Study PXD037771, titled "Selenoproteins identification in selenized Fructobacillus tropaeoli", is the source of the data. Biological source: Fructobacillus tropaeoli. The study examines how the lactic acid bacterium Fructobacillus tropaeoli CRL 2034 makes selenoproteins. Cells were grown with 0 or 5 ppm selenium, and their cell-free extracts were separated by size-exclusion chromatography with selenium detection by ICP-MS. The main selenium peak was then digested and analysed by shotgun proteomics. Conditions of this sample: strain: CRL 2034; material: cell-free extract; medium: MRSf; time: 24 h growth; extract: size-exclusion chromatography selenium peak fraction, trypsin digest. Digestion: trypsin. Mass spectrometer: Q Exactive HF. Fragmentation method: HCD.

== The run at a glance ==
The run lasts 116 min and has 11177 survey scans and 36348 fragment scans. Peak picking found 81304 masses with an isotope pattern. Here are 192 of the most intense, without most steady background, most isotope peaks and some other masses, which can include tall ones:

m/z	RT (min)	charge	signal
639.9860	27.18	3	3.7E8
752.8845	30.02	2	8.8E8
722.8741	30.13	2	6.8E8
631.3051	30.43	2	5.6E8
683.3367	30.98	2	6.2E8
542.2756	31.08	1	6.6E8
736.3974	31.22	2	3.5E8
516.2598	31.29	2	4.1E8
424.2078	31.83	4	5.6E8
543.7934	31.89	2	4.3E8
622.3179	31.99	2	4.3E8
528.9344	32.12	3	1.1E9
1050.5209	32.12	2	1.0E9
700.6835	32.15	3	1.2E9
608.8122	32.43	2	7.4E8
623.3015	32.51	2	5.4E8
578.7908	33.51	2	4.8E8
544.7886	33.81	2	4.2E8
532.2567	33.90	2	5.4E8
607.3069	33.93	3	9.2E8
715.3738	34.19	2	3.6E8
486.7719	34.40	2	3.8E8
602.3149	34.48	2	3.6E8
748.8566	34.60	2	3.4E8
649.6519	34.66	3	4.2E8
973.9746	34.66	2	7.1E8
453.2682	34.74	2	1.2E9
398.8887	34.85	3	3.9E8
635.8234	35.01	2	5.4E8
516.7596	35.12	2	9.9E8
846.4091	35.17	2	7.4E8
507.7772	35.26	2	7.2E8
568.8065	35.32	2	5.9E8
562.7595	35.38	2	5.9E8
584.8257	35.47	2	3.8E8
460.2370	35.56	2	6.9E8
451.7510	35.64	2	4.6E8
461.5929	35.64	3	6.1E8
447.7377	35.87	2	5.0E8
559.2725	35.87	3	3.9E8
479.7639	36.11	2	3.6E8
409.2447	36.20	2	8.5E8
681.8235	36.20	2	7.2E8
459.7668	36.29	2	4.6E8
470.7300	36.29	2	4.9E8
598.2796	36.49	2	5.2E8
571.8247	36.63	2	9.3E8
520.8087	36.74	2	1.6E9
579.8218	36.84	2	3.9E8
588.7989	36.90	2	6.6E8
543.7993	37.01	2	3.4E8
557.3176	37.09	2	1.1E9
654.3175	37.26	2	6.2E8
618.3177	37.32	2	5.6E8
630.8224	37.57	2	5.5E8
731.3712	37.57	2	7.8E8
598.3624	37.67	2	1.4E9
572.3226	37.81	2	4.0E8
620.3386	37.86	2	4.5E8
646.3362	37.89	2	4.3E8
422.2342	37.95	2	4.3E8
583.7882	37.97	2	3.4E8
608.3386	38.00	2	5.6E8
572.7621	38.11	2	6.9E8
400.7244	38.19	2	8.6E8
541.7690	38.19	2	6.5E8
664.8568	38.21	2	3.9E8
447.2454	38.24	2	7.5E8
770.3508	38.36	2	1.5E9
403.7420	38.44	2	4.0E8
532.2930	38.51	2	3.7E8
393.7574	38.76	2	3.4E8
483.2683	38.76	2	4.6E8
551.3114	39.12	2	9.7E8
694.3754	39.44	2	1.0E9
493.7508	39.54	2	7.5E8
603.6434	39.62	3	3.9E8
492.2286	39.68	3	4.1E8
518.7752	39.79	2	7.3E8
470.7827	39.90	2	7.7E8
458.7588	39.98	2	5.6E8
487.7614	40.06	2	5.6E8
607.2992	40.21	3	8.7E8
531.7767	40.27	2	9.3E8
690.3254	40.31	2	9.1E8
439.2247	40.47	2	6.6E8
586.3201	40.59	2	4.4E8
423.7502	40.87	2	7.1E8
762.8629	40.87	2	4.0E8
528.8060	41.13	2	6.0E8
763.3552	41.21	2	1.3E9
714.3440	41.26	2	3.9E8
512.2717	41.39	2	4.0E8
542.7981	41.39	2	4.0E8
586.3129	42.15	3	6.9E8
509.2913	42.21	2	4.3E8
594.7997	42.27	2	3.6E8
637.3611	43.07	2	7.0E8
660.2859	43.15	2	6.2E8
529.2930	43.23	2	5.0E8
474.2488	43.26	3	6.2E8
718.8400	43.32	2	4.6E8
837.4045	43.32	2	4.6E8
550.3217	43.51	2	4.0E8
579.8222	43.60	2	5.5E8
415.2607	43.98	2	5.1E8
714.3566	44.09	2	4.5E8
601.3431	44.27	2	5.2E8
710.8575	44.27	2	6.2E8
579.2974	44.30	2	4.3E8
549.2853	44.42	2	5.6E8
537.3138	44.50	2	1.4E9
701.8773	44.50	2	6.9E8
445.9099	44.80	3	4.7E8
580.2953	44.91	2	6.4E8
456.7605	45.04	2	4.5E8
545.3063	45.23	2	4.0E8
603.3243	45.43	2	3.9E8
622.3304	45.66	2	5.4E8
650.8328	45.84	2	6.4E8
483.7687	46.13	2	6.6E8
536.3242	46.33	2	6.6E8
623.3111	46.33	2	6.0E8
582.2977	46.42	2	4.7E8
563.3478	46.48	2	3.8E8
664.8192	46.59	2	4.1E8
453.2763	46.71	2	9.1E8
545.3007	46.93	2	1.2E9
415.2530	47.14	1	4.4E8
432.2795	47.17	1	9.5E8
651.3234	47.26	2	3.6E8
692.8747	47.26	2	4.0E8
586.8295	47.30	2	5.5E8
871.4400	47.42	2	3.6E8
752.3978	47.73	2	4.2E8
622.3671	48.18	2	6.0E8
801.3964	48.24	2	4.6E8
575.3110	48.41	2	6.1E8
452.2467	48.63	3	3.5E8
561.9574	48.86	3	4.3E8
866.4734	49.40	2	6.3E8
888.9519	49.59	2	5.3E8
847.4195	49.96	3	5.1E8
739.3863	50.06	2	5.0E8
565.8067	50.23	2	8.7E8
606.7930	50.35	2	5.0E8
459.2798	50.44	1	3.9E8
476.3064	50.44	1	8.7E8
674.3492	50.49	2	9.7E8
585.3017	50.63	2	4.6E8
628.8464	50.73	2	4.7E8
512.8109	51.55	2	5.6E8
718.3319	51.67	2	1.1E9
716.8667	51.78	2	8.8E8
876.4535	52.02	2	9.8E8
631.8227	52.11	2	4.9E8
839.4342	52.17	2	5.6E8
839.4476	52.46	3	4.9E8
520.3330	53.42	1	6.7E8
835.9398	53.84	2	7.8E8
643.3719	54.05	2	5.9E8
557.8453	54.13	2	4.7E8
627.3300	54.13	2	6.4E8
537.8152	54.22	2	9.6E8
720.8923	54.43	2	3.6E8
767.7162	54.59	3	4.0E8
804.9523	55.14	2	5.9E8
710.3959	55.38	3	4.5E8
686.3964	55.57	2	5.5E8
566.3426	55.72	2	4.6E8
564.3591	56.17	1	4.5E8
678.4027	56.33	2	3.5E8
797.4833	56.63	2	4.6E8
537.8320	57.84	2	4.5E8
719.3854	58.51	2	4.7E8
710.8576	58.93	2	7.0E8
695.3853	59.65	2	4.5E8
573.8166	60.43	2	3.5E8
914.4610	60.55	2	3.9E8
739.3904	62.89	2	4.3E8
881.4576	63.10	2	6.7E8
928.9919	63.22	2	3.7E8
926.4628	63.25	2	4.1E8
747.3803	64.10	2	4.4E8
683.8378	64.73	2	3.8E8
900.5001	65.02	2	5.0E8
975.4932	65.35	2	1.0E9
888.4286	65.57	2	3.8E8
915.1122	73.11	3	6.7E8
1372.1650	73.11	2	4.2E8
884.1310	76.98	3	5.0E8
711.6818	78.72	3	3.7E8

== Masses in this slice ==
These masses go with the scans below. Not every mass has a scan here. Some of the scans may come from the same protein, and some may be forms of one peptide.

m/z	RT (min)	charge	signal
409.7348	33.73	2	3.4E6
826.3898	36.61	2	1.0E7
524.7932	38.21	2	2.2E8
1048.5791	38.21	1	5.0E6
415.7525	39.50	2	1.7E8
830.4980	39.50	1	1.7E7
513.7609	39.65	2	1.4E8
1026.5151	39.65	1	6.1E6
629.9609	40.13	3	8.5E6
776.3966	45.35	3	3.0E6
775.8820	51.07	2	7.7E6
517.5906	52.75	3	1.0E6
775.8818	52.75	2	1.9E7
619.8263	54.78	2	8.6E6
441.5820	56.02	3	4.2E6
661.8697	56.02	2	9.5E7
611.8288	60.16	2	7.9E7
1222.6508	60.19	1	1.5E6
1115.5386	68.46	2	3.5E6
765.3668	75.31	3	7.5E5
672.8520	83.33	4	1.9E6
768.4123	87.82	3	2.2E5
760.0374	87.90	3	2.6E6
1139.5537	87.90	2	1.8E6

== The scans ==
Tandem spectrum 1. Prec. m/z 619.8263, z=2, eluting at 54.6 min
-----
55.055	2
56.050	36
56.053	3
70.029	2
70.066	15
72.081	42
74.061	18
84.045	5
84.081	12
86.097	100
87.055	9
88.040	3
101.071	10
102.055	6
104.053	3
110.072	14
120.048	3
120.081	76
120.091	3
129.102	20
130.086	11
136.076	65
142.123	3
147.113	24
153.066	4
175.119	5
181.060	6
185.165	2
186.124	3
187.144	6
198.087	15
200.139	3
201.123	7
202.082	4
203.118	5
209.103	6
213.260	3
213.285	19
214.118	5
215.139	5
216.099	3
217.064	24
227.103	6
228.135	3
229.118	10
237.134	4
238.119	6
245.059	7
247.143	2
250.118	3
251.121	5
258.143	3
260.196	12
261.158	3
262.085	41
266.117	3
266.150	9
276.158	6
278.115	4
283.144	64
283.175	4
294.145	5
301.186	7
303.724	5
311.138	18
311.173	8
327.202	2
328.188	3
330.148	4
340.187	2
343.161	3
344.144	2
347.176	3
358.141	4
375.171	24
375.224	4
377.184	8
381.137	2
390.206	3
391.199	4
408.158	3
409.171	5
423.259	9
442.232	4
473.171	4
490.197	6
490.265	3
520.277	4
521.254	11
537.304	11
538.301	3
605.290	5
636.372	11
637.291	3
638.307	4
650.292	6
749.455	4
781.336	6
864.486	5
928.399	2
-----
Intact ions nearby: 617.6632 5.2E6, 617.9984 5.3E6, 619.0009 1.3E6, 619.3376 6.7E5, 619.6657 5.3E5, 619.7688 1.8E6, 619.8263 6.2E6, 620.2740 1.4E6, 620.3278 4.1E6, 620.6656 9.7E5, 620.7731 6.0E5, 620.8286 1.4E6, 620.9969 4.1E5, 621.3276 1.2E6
Fragment matches: y1 147.113 | y2 260.196 | y3 423.259 | y4 537.304 | y5 636.372 | y6 749.455 | y7 864.486 | b2 262.085 | b3 375.171 | b4 490.197 | y1-H2O 129.102 | y1-NH3 130.086 | y4-NH3 520.277 | b2-CH4SO 198.087 | b2-NH3 245.059 | b3-CH4SO 311.173 | b3-NH3 358.141 | b4-NH3 473.171 | a1 120.048 | a3 347.176 | int IVN 327.202 | int DIV 328.188 | int NID 343.161 | int VNY 377.184 | int NYL 391.199 | int DIVN 442.232 | int IVNY 490.265 | imm V 72.081 | imm K-NH3 84.081 | imm L/I 86.097 | imm N 87.055 | imm D 88.040 | imm M 104.053 | imm Y 136.076
What it could be:
* M[+15.9949]NIDIVNYLK | 99%
Probably mixed in: FYFMEMNTR, charge 2, m/z 619.77; its peaks: y1 175.119 | b2 311.138 | y3 390.206 | y4 521.254 | y5 650.292 | y6 781.336 | y7 928.399

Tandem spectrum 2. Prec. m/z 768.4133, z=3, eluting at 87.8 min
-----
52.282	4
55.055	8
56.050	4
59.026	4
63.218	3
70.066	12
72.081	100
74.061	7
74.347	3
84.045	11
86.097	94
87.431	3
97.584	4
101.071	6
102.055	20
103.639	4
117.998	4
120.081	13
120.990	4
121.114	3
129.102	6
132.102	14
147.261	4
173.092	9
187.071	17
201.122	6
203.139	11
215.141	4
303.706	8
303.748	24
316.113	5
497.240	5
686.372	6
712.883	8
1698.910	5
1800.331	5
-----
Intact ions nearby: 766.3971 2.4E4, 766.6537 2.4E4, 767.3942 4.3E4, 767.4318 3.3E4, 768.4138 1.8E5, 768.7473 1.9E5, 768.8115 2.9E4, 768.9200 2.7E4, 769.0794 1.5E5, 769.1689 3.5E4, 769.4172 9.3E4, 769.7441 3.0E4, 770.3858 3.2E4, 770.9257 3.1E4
Fragment matches: none made
What it could be: not identified

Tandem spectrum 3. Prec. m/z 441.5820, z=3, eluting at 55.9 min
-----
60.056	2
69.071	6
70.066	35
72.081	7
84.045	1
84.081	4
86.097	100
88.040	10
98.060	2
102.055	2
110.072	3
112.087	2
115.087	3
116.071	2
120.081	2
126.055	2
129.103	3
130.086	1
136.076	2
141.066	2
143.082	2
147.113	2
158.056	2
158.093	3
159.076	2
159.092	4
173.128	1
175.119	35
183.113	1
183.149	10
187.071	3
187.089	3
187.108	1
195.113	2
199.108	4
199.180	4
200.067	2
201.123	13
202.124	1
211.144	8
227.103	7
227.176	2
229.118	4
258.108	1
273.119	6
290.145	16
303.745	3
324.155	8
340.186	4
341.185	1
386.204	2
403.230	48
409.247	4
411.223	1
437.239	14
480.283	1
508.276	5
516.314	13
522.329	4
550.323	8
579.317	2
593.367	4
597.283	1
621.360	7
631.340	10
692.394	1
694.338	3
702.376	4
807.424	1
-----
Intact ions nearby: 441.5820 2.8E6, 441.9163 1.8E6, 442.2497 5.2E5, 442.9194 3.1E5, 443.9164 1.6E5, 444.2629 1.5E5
Fragment matches: y1 175.119 | y2 290.145 | y3 403.230 | y4 516.314 | y5 631.340 | y6 702.376 | y9++ 508.276 | b2 211.144 | b4 437.239 | b5 550.323 | b6 621.360 | b7 692.394 | b8 807.424 | y1-NH3 158.093 | y2-NH3 273.119 | y3-NH3 386.204 | a2 183.149 | a4 409.247 | a5 522.329 | a6 593.367 | int AA-CO 115.087 | int AA 143.082 | int AD-CO 159.076 | int AD 187.071 | int PP 195.113 | int PE-CO 199.108 | int II-CO 199.180 | int DI-CO 201.123 | int PE 227.103 | int II 227.176 | int DI 229.118 | int AAD 258.108 | int PPE 324.155 | int PEL 340.186 | int PELA 411.223 | int PPELAA 579.317 | int PELAAD 597.283 | imm P 70.066 | imm E-H2O 84.045 | imm L/I 86.097 | imm D 88.040 | imm E 102.055 | imm R-NH3 112.087 | int DI-CO iso1 202.124
What it could be:
* LPPELAADIIDR | 99%

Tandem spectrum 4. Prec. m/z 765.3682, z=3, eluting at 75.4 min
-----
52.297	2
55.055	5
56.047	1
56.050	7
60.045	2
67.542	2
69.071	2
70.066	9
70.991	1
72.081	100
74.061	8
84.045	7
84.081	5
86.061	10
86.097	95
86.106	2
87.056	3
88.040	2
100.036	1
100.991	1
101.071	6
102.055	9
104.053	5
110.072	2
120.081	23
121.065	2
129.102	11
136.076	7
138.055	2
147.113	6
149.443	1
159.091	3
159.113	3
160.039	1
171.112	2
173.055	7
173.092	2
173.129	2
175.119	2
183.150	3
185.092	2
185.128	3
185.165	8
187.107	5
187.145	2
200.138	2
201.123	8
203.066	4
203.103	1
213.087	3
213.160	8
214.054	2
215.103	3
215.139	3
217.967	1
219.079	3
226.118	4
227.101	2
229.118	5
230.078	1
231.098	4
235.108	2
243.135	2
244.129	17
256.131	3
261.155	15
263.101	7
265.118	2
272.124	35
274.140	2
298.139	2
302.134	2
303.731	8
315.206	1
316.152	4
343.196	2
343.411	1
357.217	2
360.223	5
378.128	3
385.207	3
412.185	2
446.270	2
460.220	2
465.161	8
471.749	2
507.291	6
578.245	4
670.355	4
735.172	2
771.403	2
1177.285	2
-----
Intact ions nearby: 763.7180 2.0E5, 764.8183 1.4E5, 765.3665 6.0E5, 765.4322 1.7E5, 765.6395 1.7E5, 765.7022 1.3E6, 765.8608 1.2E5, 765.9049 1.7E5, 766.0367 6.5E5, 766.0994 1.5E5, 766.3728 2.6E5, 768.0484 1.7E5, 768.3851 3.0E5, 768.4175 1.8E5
Fragment matches: y1 147.113 | y1++ 74.061 | y2 261.155 | y3 360.223 | y4 507.291 | y5 670.355 | y6 771.403 | b2 173.055 | b3 272.124 | b4 385.207 | y1-H2O 129.102 | y3-NH3 343.196 | a1 88.040 | a3 244.129 | int IS-CO 173.129 | int VI-CO 185.165 | int IT-CO 187.145 | int IS 201.123 | int SD 203.066 | int TE-CO 203.103 | int TE-H2O 213.087 | int VI 213.160 | int IT 215.139 | int AM[+15.9949] 219.079 | int DI 229.118 | int TE 231.098 | int DF-CO 235.108 | int DF 263.101 | int TY 265.118 | int ISD-H2O 298.139 | int TEA 302.134 | int ISD 316.152 | int DFD 378.128 | int TYF 412.185 | int SDFD 465.161 | imm S 60.045 | imm V 72.081 | imm E-H2O 84.045 | imm K-NH3 84.081 | imm L/I 86.097 | imm N 87.056 | imm E 102.055 | imm M 104.053 | imm F 120.081 | imm Y 136.076
What it could be:
* DGVISDFDITEAM[+15.9949]LTYFVNK | 90%

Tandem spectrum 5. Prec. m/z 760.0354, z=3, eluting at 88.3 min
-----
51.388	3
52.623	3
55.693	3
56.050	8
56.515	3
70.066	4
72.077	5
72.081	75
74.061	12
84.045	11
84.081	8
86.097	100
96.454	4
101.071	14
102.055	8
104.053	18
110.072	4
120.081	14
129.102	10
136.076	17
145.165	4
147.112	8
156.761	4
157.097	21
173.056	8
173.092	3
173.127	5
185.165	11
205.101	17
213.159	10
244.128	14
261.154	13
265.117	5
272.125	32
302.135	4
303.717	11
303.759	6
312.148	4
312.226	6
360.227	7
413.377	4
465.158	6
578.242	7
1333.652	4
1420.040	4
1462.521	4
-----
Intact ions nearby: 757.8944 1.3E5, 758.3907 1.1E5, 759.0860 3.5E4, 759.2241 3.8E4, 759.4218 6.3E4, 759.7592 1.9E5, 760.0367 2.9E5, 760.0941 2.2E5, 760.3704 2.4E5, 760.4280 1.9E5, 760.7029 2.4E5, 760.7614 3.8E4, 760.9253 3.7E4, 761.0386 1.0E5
Compared with scan 4, the neutral mass is about 16.00 Da lighter. The peaks in common include scan 4's b2, b3, y1, y1++, y2 and y3.
Fragment matches: y1 147.112 | y1++ 74.061 | y2 261.154 | y3 360.227 | b2 173.056 | b3 272.125 | y1-H2O 129.102 | a3 244.128 | int GV 157.097 | int VI-CO 185.165 | int VI 213.159 | int TY 265.117 | int TEA 302.135 | int SDFD 465.158 | imm V 72.081 | imm E-H2O 84.045 | imm K-NH3 84.081 | imm L/I 86.097 | imm E 102.055 | imm M 104.053 | imm F 120.081 | imm Y 136.076
What it could be:
* DGVISDFDITEAMLTYFVNK | 90%

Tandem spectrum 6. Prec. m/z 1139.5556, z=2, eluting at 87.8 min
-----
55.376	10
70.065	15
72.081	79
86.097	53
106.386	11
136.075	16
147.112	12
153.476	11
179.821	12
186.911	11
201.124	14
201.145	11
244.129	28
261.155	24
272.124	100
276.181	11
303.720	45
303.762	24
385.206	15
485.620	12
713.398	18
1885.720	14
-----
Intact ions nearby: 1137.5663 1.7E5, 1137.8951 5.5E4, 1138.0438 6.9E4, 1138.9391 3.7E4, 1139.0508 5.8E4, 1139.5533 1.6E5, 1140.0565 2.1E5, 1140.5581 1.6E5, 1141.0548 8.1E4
The same neutral mass as scan 5, in a different charge state and at about the same time. Recurring here: that scan's b3, y1 and y2.
Fragment matches: y1 147.112 | y2 261.155 | b3 272.124 | b4 385.206 | a3 244.129 | int IS 201.124 | imm V 72.081 | imm L/I 86.097 | imm Y 136.075
What it could be:
* DGVISDFDITEAMLTYFVNK | 60%
* something unlisted | 40%

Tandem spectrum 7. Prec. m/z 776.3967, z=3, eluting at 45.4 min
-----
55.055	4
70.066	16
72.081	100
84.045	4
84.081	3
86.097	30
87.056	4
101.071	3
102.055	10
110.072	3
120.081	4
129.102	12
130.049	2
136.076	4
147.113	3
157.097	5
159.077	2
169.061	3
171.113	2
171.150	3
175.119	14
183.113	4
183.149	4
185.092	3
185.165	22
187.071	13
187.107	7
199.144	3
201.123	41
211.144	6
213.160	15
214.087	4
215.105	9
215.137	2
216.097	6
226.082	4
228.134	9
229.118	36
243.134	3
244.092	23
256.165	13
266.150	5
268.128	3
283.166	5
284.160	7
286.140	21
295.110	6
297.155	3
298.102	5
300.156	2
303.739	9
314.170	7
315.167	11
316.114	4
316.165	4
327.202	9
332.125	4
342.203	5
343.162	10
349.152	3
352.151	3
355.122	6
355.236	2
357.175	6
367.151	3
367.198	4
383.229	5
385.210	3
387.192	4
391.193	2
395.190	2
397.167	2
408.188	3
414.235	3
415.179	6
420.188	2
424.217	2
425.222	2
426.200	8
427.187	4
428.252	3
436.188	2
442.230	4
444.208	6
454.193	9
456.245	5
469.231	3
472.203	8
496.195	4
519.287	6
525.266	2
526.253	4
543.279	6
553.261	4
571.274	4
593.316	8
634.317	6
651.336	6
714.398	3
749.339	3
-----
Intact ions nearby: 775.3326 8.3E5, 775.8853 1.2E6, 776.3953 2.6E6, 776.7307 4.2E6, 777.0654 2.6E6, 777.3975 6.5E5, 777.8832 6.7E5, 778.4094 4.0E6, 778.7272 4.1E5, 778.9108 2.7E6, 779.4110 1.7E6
Fragment matches: y1 175.119 | y3 391.193 | y4 519.287 | y5 634.317 | y6 749.339 | y12++ 651.336 | b2 229.118 | b3 286.140 | b4 415.179 | b5 472.203 | b6 571.274 | b3-H2O 268.128 | b4-H2O 397.167 | b5-H2O 454.193 | b6-H2O 553.261 | a2 201.123 | a5 444.208 | a6 543.279 | int GV-CO 129.102 | int GV 157.097 | int EG-CO 159.077 | int EG-H2O 169.061 | int VA 171.113 | int VV-CO 171.150 | int PS 185.092 | int VL-CO 185.165 | int EG 187.071 | int SV 187.107 | int VV 199.144 | int VL 213.160 | int NE-CO 216.097 | int NE-H2O 226.082 | int LN 228.134 | int NE 244.092 | int GVV 256.165 | int PSV-H2O 266.150 | int PSV 284.160 | int EGE-H2O 298.102 | int EGE 316.114 | int VLN 327.202 | int GEGV 343.162 | int LNE 357.175 | int PSVV 383.229 | int EGVV 385.210 | int VLNE 456.245 | imm P 70.066 | imm V 72.081 | imm E-H2O 84.045 | imm K-NH3 84.081 | imm L/I 86.097 | imm N 87.056 | imm E 102.055
What it could be:
* VEGEGVVLNEPSVVAVDDKTDR | 99%

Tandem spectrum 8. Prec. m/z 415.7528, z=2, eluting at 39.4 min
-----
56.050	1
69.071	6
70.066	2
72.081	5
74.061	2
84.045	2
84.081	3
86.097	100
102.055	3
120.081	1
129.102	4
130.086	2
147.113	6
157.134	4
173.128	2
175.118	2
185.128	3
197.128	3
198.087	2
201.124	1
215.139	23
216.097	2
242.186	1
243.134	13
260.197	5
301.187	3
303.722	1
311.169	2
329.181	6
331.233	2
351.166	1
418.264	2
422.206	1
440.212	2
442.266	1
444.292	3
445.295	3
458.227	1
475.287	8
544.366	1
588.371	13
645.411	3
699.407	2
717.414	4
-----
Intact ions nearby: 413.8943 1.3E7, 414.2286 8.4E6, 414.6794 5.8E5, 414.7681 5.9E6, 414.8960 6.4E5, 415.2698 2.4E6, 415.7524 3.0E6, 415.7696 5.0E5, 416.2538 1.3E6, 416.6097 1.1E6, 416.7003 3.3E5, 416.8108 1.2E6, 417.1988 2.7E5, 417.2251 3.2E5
Fragment matches: y1 147.113 | y2 260.197 | y3 331.233 | y4 418.264 | y5 475.287 | y6 588.371 | y7 717.414 | b2 243.134 | y1-H2O 129.102 | y1-NH3 130.086 | y2-H2O 242.186 | y4-NH3++ 201.124 | y7-H2O 699.407 | a2 215.139 | int AL-CO 157.134 | int AL 185.128 | int GSA-H2O 198.087 | int GSA 216.097 | int IGSA 329.181 | imm E-H2O 84.045 | imm K-NH3 84.081 | imm L/I 86.097 | imm E 102.055
What it could be:
* IEIGSALK | 99%

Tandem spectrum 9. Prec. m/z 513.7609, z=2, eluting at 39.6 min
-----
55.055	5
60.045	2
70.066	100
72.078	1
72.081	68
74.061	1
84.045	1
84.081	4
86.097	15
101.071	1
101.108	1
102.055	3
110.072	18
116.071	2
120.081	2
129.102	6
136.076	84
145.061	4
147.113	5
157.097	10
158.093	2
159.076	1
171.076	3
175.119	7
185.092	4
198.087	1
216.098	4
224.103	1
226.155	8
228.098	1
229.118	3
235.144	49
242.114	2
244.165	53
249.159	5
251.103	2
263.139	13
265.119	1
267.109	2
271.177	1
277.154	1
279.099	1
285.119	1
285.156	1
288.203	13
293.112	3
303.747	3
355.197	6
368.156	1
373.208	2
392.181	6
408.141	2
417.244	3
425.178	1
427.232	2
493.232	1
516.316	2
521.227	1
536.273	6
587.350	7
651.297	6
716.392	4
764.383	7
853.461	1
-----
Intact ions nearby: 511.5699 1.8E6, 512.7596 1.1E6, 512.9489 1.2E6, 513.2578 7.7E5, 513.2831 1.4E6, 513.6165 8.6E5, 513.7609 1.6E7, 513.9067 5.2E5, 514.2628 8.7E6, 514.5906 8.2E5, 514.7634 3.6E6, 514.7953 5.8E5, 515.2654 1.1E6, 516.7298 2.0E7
Fragment matches: y1 147.113 | y2 244.165 | y3 373.208 | y4 536.273 | y5 651.297 | y6 764.383 | b2 263.139 | y1-H2O 129.102 | y2-H2O 226.155 | y3-H2O 355.197 | a2 235.144 | int LD 229.118 | int YL-CO 249.159 | int DY-CO 251.103 | int YE-CO 265.119 | int YL 277.154 | int DY 279.099 | int YE 293.112 | int YLD 392.181 | int DYE 408.141 | int LDYE 521.227 | imm P 70.066 | imm V 72.081 | imm E-H2O 84.045 | imm K-NH3 84.081 | imm L/I 86.097 | imm K 101.108 | imm E 102.055 | imm Y 136.076
What it could be:
* VYLDYEPK | 99%

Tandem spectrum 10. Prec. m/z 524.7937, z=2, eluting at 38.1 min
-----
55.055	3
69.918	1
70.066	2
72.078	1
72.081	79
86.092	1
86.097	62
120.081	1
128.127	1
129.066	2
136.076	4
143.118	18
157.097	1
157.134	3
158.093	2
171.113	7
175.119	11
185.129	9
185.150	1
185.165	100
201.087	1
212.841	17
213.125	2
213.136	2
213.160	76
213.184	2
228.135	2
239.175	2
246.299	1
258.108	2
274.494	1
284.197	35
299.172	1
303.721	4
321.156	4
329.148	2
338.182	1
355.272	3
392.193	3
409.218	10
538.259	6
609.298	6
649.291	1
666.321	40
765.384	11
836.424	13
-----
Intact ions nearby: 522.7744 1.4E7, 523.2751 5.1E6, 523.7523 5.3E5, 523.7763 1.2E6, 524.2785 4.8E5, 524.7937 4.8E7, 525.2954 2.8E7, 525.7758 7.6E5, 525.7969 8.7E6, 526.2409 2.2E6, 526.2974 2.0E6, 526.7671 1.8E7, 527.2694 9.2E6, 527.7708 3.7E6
Fragment matches: y1 175.119 | y2 338.182 | y3 409.218 | y4 538.259 | y5 609.298 | y6 666.321 | y7 765.384 | y8 836.424 | b2 213.160 | b3 284.197 | y1-NH3 158.093 | y2-NH3 321.156 | y3-NH3 392.193 | y6-NH3 649.291 | a2 185.165 | int GA 129.066 | int AV-CO 143.118 | int VG 157.097 | int LA-CO 157.134 | int AV 171.113 | int LA 185.129 | int AE 201.087 | int AVG 228.135 | int GAE 258.108 | int AVGA 299.172 | int GAEA 329.148 | imm V 72.081 | imm L/I 86.097 | imm Y 136.076
What it could be:
* VLAVGAEAYR | 99%

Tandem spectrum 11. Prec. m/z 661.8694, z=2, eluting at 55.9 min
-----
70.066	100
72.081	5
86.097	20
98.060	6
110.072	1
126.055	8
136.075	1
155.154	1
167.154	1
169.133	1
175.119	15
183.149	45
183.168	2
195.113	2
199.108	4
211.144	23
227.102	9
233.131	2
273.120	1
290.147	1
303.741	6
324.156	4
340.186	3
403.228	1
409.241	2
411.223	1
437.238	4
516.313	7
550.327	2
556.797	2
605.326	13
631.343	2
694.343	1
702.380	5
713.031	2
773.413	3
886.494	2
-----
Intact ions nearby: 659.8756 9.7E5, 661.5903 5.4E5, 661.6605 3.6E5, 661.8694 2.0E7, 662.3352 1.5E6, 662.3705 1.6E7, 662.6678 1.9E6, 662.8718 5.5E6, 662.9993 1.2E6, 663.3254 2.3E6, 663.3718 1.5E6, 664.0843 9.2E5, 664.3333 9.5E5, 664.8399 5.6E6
Same neutral mass as scan 3, at another charge and at about the same time. The peaks in common include that scan's b4, b5, y1, y2, y3, y4, y5 and y6.
Fragment matches: y1 175.119 | y2 290.147 | y3 403.228 | y4 516.313 | y5 631.343 | y6 702.380 | y7 773.413 | y8 886.494 | y10++ 556.797 | y11++ 605.326 | b2 211.144 | b4 437.238 | b5 550.327 | y2-NH3 273.120 | a2 183.149 | a4 409.241 | int PP 195.113 | int PE-CO 199.108 | int PE 227.102 | int PPE 324.156 | int PEL 340.186 | int PELA 411.223 | imm P 70.066 | imm L/I 86.097
What it could be:
* LPPELAADIIDR | 99%

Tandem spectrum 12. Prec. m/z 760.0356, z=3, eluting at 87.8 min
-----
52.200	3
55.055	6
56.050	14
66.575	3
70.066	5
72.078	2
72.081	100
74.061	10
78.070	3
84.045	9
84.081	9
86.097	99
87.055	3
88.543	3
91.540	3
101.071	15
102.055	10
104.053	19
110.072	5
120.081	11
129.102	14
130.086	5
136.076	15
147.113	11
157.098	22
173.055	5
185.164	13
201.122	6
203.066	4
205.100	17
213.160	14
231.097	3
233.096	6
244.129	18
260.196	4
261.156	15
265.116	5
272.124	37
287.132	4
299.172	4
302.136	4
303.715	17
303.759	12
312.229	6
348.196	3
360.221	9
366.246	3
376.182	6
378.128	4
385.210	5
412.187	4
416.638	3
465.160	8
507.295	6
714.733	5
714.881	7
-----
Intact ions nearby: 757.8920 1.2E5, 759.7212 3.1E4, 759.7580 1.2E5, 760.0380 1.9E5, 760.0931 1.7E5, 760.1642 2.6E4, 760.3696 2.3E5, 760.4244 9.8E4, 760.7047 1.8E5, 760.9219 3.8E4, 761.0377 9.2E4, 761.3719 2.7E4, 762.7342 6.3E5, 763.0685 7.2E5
The same precursor as scan 5 and at about the same time. Recurring here: that scan's b2, b3, y1, y1++, y2 and y3.
Fragment matches: y1 147.113 | y1++ 74.061 | y2 261.156 | y3 360.221 | y4 507.295 | b2 173.055 | b3 272.124 | b4 385.210 | y1-H2O 129.102 | y1-NH3 130.086 | a3 244.129 | int GV 157.098 | int VI-CO 185.164 | int IS 201.122 | int SD 203.066 | int VI 213.160 | int TE 231.097 | int TY 265.116 | int TEA 302.136 | int DFD 378.128 | int TYF 412.187 | int SDFD 465.160 | imm V 72.081 | imm E-H2O 84.045 | imm K-NH3 84.081 | imm L/I 86.097 | imm N 87.055 | imm E 102.055 | imm M 104.053 | imm F 120.081 | imm Y 136.076
What it could be:
* DGVISDFDITEAMLTYFVNK | 90%

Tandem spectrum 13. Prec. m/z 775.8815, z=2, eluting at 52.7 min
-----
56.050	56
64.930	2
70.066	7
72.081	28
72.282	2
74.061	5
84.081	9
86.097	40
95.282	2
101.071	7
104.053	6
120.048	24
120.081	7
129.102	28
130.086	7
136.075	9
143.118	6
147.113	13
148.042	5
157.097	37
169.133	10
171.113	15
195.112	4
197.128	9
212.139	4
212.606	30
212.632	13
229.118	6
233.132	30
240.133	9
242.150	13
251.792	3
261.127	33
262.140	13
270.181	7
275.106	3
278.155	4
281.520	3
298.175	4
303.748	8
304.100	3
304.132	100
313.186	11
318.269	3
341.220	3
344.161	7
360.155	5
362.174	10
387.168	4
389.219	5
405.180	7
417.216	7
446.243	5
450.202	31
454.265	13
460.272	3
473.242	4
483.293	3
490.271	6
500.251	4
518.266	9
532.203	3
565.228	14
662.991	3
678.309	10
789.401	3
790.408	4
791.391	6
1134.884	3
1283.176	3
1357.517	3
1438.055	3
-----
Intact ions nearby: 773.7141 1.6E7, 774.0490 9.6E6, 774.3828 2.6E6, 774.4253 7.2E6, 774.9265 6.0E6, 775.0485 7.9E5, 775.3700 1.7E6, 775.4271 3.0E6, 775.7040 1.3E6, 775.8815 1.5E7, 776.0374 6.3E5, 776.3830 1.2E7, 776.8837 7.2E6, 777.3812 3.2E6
Fragment matches: y1 147.113 | y2 262.140 | y4 450.202 | y5 565.228 | y6 678.309 | y7 791.391 | b2 157.097 | b3 304.132 | b4 417.216 | b5 518.266 | y1-NH3 130.086 | b3-CH4SO 240.133 | b5-CH4SO 454.265 | b5-H2O 500.251 | a2 129.102 | a4 389.219 | a5 490.271 | int LD 229.118 | int M[+15.9949]L-CO 233.132 | int GAL 242.150 | int M[+15.9949]L 261.127 | int M[+15.9949]LT-H2O 344.161 | int M[+15.9949]LT 362.174 | imm V 72.081 | imm T 74.061 | imm K-NH3 84.081 | imm L/I 86.097 | imm M 104.053
What it could be:
* GVM[+15.9949]LTGGGALLDGMDK | 99%

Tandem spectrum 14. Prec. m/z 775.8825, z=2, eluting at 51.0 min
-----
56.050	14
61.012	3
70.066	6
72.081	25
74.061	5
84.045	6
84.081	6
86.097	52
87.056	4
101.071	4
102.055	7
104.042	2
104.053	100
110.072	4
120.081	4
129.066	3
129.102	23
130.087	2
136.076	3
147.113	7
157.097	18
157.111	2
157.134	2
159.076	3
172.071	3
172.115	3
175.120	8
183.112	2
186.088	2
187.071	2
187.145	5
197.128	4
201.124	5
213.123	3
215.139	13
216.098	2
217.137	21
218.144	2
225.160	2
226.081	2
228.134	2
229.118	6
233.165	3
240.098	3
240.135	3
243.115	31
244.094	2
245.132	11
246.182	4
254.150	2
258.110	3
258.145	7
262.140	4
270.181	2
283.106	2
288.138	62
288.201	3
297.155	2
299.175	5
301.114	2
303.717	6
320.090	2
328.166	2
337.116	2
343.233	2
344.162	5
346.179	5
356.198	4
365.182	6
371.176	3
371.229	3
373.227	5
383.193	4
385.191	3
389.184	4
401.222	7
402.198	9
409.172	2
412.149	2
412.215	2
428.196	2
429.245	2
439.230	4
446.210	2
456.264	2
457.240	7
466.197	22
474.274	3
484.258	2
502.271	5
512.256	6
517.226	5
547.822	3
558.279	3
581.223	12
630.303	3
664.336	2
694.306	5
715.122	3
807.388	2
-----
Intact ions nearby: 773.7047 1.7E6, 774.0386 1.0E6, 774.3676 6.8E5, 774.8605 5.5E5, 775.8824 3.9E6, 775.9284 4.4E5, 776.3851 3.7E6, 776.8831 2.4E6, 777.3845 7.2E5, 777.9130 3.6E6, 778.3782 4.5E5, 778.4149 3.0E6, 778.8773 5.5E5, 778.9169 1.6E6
The same precursor as scan 13, but 2 min earlier. A modification may sit on another residue here, which would move the fragments between the two sites. Shared peaks include scan 13's b2, y1 and y2.
Fragment matches: y1 147.113 | y2 262.140 | y3 409.172 | y4 466.197 | y5 581.223 | y6 694.306 | y7 807.388 | b2 157.097 | b3 288.138 | b4 401.222 | b5 502.271 | y1-NH3 130.087 | y4-CH4SO 402.198 | y5-CH4SO 517.226 | b5-H2O 484.258 | a2 129.102 | a4 373.227 | a5 474.274 | int GA-CO 101.071 | int GA 129.066 | int TG 159.076 | int GGG 172.071 | int GGA 186.088 | int LT-CO 187.145 | int LT-H2O 197.128 | int LD-CO 201.124 | int LT 215.139 | int TGG 216.098 | int ML-CO 217.137 | int LD 229.118 | int ML 245.132 | int DGM[+15.9949] 320.090 | int MLT-H2O 328.166 | int MLT 346.179 | imm V 72.081 | imm T 74.061 | imm K-NH3 84.081 | imm L/I 86.097 | imm M 104.053
What it could be:
* GVMLTGGGALLDGM[+15.9949]DK | 99%

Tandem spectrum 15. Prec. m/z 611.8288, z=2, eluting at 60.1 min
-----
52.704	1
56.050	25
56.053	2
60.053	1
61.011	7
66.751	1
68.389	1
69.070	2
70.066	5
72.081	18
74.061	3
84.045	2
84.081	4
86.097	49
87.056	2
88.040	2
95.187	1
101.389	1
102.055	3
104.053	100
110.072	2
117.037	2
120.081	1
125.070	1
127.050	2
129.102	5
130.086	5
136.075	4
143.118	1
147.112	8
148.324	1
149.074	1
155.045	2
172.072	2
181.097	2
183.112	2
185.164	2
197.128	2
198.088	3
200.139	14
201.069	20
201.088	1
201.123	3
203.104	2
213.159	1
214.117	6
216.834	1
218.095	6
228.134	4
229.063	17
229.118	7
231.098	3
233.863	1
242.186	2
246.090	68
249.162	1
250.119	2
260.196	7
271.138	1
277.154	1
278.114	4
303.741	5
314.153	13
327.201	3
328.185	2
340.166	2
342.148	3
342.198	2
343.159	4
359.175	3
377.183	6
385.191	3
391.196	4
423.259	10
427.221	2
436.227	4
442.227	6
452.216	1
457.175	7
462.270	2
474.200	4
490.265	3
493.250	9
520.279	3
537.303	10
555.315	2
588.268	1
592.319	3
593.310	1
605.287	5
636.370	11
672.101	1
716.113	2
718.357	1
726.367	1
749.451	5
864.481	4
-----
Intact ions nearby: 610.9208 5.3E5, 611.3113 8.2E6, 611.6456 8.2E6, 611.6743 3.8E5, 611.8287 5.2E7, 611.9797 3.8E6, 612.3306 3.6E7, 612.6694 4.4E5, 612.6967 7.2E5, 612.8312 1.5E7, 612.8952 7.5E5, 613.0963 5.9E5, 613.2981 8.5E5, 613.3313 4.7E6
Compared with scan 1, the neutral mass is about 15.99 Da lighter. Recurring here: scan 1's y1, y2, y3, y4, y5, y6 and y7. Moved by the same mass: scan 1's b2 to 246.090, b3 to 359.175, b4 to 474.200.
Fragment matches: y1 147.112 | y2 260.196 | y3 423.259 | y4 537.303 | y5 636.370 | y6 749.451 | y7 864.481 | b2 246.090 | b3 359.175 | b4 474.200 | y1-H2O 129.102 | y1-NH3 130.086 | y2-H2O 242.186 | y4-NH3 520.279 | b2-NH3 229.063 | b3-NH3 342.148 | b4-NH3 457.175 | a2 218.095 | int IV-CO 185.164 | int NI-CO 200.139 | int ID-CO 201.123 | int IV 213.159 | int VN 214.117 | int NI 228.134 | int ID 229.118 | int NY-CO 250.119 | int YL 277.154 | int NY 278.114 | int IVN 327.201 | int DIV 328.185 | int IDI 342.198 | int NID 343.159 | int VNY 377.183 | int NYL 391.196 | int DIVN 442.227 | int IVNY 490.265 | imm V 72.081 | imm K-NH3 84.081 | imm L/I 86.097 | imm N 87.056 | imm D 88.040 | imm M 104.053 | imm Y 136.075
What it could be:
* MNIDIVNYLK | 99%

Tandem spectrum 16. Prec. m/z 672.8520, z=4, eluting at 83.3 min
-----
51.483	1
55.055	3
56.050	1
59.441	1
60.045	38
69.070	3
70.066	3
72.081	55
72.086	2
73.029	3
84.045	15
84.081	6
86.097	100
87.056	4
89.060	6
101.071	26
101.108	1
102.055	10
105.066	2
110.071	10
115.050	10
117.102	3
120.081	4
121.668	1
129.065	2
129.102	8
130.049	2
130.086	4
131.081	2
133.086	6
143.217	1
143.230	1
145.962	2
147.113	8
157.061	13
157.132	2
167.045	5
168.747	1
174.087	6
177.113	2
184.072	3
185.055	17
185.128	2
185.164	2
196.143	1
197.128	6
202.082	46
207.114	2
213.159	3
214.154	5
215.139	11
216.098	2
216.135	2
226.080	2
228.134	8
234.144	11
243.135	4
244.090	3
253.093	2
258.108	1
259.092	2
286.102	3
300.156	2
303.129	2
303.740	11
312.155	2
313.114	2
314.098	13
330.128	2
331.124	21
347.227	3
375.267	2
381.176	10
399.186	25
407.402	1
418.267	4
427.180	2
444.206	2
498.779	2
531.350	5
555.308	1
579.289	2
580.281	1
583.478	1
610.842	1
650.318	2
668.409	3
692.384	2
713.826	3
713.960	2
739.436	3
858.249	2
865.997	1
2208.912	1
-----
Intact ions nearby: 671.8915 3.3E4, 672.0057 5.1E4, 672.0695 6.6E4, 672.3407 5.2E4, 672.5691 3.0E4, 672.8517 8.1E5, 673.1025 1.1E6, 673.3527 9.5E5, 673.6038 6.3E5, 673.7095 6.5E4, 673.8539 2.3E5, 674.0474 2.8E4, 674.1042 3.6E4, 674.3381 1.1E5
Fragment matches: y1 147.113 | y2 234.144 | y3 347.227 | y4 418.267 | y5 531.350 | y6 668.409 | y7 739.436 | y10++ 498.779 | y11++ 555.308 | b2 202.082 | b3 331.124 | b4 444.206 | y1-H2O 129.102 | y1-NH3 130.086 | y2-H2O 216.135 | y12-NH3++ 610.842 | b2-H2O 184.072 | b2-NH3 185.055 | b3-H2O 313.114 | b3-NH3 314.098 | b4-NH3 427.180 | a1 60.045 | a2 174.087 | a3 303.129 | int AL-CO 157.132 | int AL 185.128 | int LV-CO 185.164 | int TL-H2O 197.128 | int LV 213.159 | int TL 215.139 | int NE-CO 216.098 | int NE-H2O 226.080 | int VQ 228.134 | int EI 243.135 | int NE 244.090 | int HD 253.093 | int ADA 258.108 | int EE 259.092 | int IAD 300.156 | int EEA 330.128 | imm V 72.081 | imm E-H2O 84.045 | imm K-NH3 84.081 | imm L/I 86.097 | imm N 87.056 | imm Q 101.071 | imm K 101.108 | imm E 102.055 | imm H 110.071
What it could be:
* SNEIEEALHDTLVQIADAAHLALSK | 99%

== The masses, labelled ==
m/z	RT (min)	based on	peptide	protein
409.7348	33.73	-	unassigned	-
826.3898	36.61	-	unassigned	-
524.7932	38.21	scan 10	VLAVGAEAYR	mreB
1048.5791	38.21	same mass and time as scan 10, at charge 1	VLAVGAEAYR	mreB
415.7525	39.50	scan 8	IEIGSALK	mreB
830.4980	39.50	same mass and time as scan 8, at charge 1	IEIGSALK	mreB
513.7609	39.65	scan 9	VYLDYEPK	mreB
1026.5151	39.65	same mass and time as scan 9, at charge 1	VYLDYEPK	mreB
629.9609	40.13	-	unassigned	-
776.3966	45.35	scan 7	VEGEGVVLNEPSVVAVDDKTDR	mreB
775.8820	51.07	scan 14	GVMLTGGGALLDGM[+15.9949]DK	mreB
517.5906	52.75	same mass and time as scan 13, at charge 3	GVM[+15.9949]LTGGGALLDGMDK	mreB
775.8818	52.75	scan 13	GVM[+15.9949]LTGGGALLDGMDK	mreB
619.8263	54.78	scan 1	M[+15.9949]NIDIVNYLK	mreB
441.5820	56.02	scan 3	LPPELAADIIDR	mreB
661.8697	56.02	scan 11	LPPELAADIIDR	mreB
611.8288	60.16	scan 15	MNIDIVNYLK	mreB
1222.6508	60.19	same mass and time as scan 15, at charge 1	MNIDIVNYLK	mreB
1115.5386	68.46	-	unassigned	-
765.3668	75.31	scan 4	DGVISDFDITEAM[+15.9949]LTYFVNK	mreB
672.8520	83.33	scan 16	SNEIEEALHDTLVQIADAAHLALSK	mreB
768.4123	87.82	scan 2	unassigned	-
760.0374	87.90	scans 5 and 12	DGVISDFDITEAMLTYFVNK	mreB
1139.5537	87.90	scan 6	DGVISDFDITEAMLTYFVNK (uncertain)	mreB, if the peptide is right

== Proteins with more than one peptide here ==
- Scans 1, 3, 4, 5, 7, 8, 9, 10, 11, 12, 13, 14, 15 and 16: 9 peptides of Cell shape-determining protein MreB (mreB, A0A3F3H0Y8). These scans cover residues 18-49, 66-85, 125-132, 181-190, 207-214 and 240-292 of its 327 residues. Scan 6 may belong here too.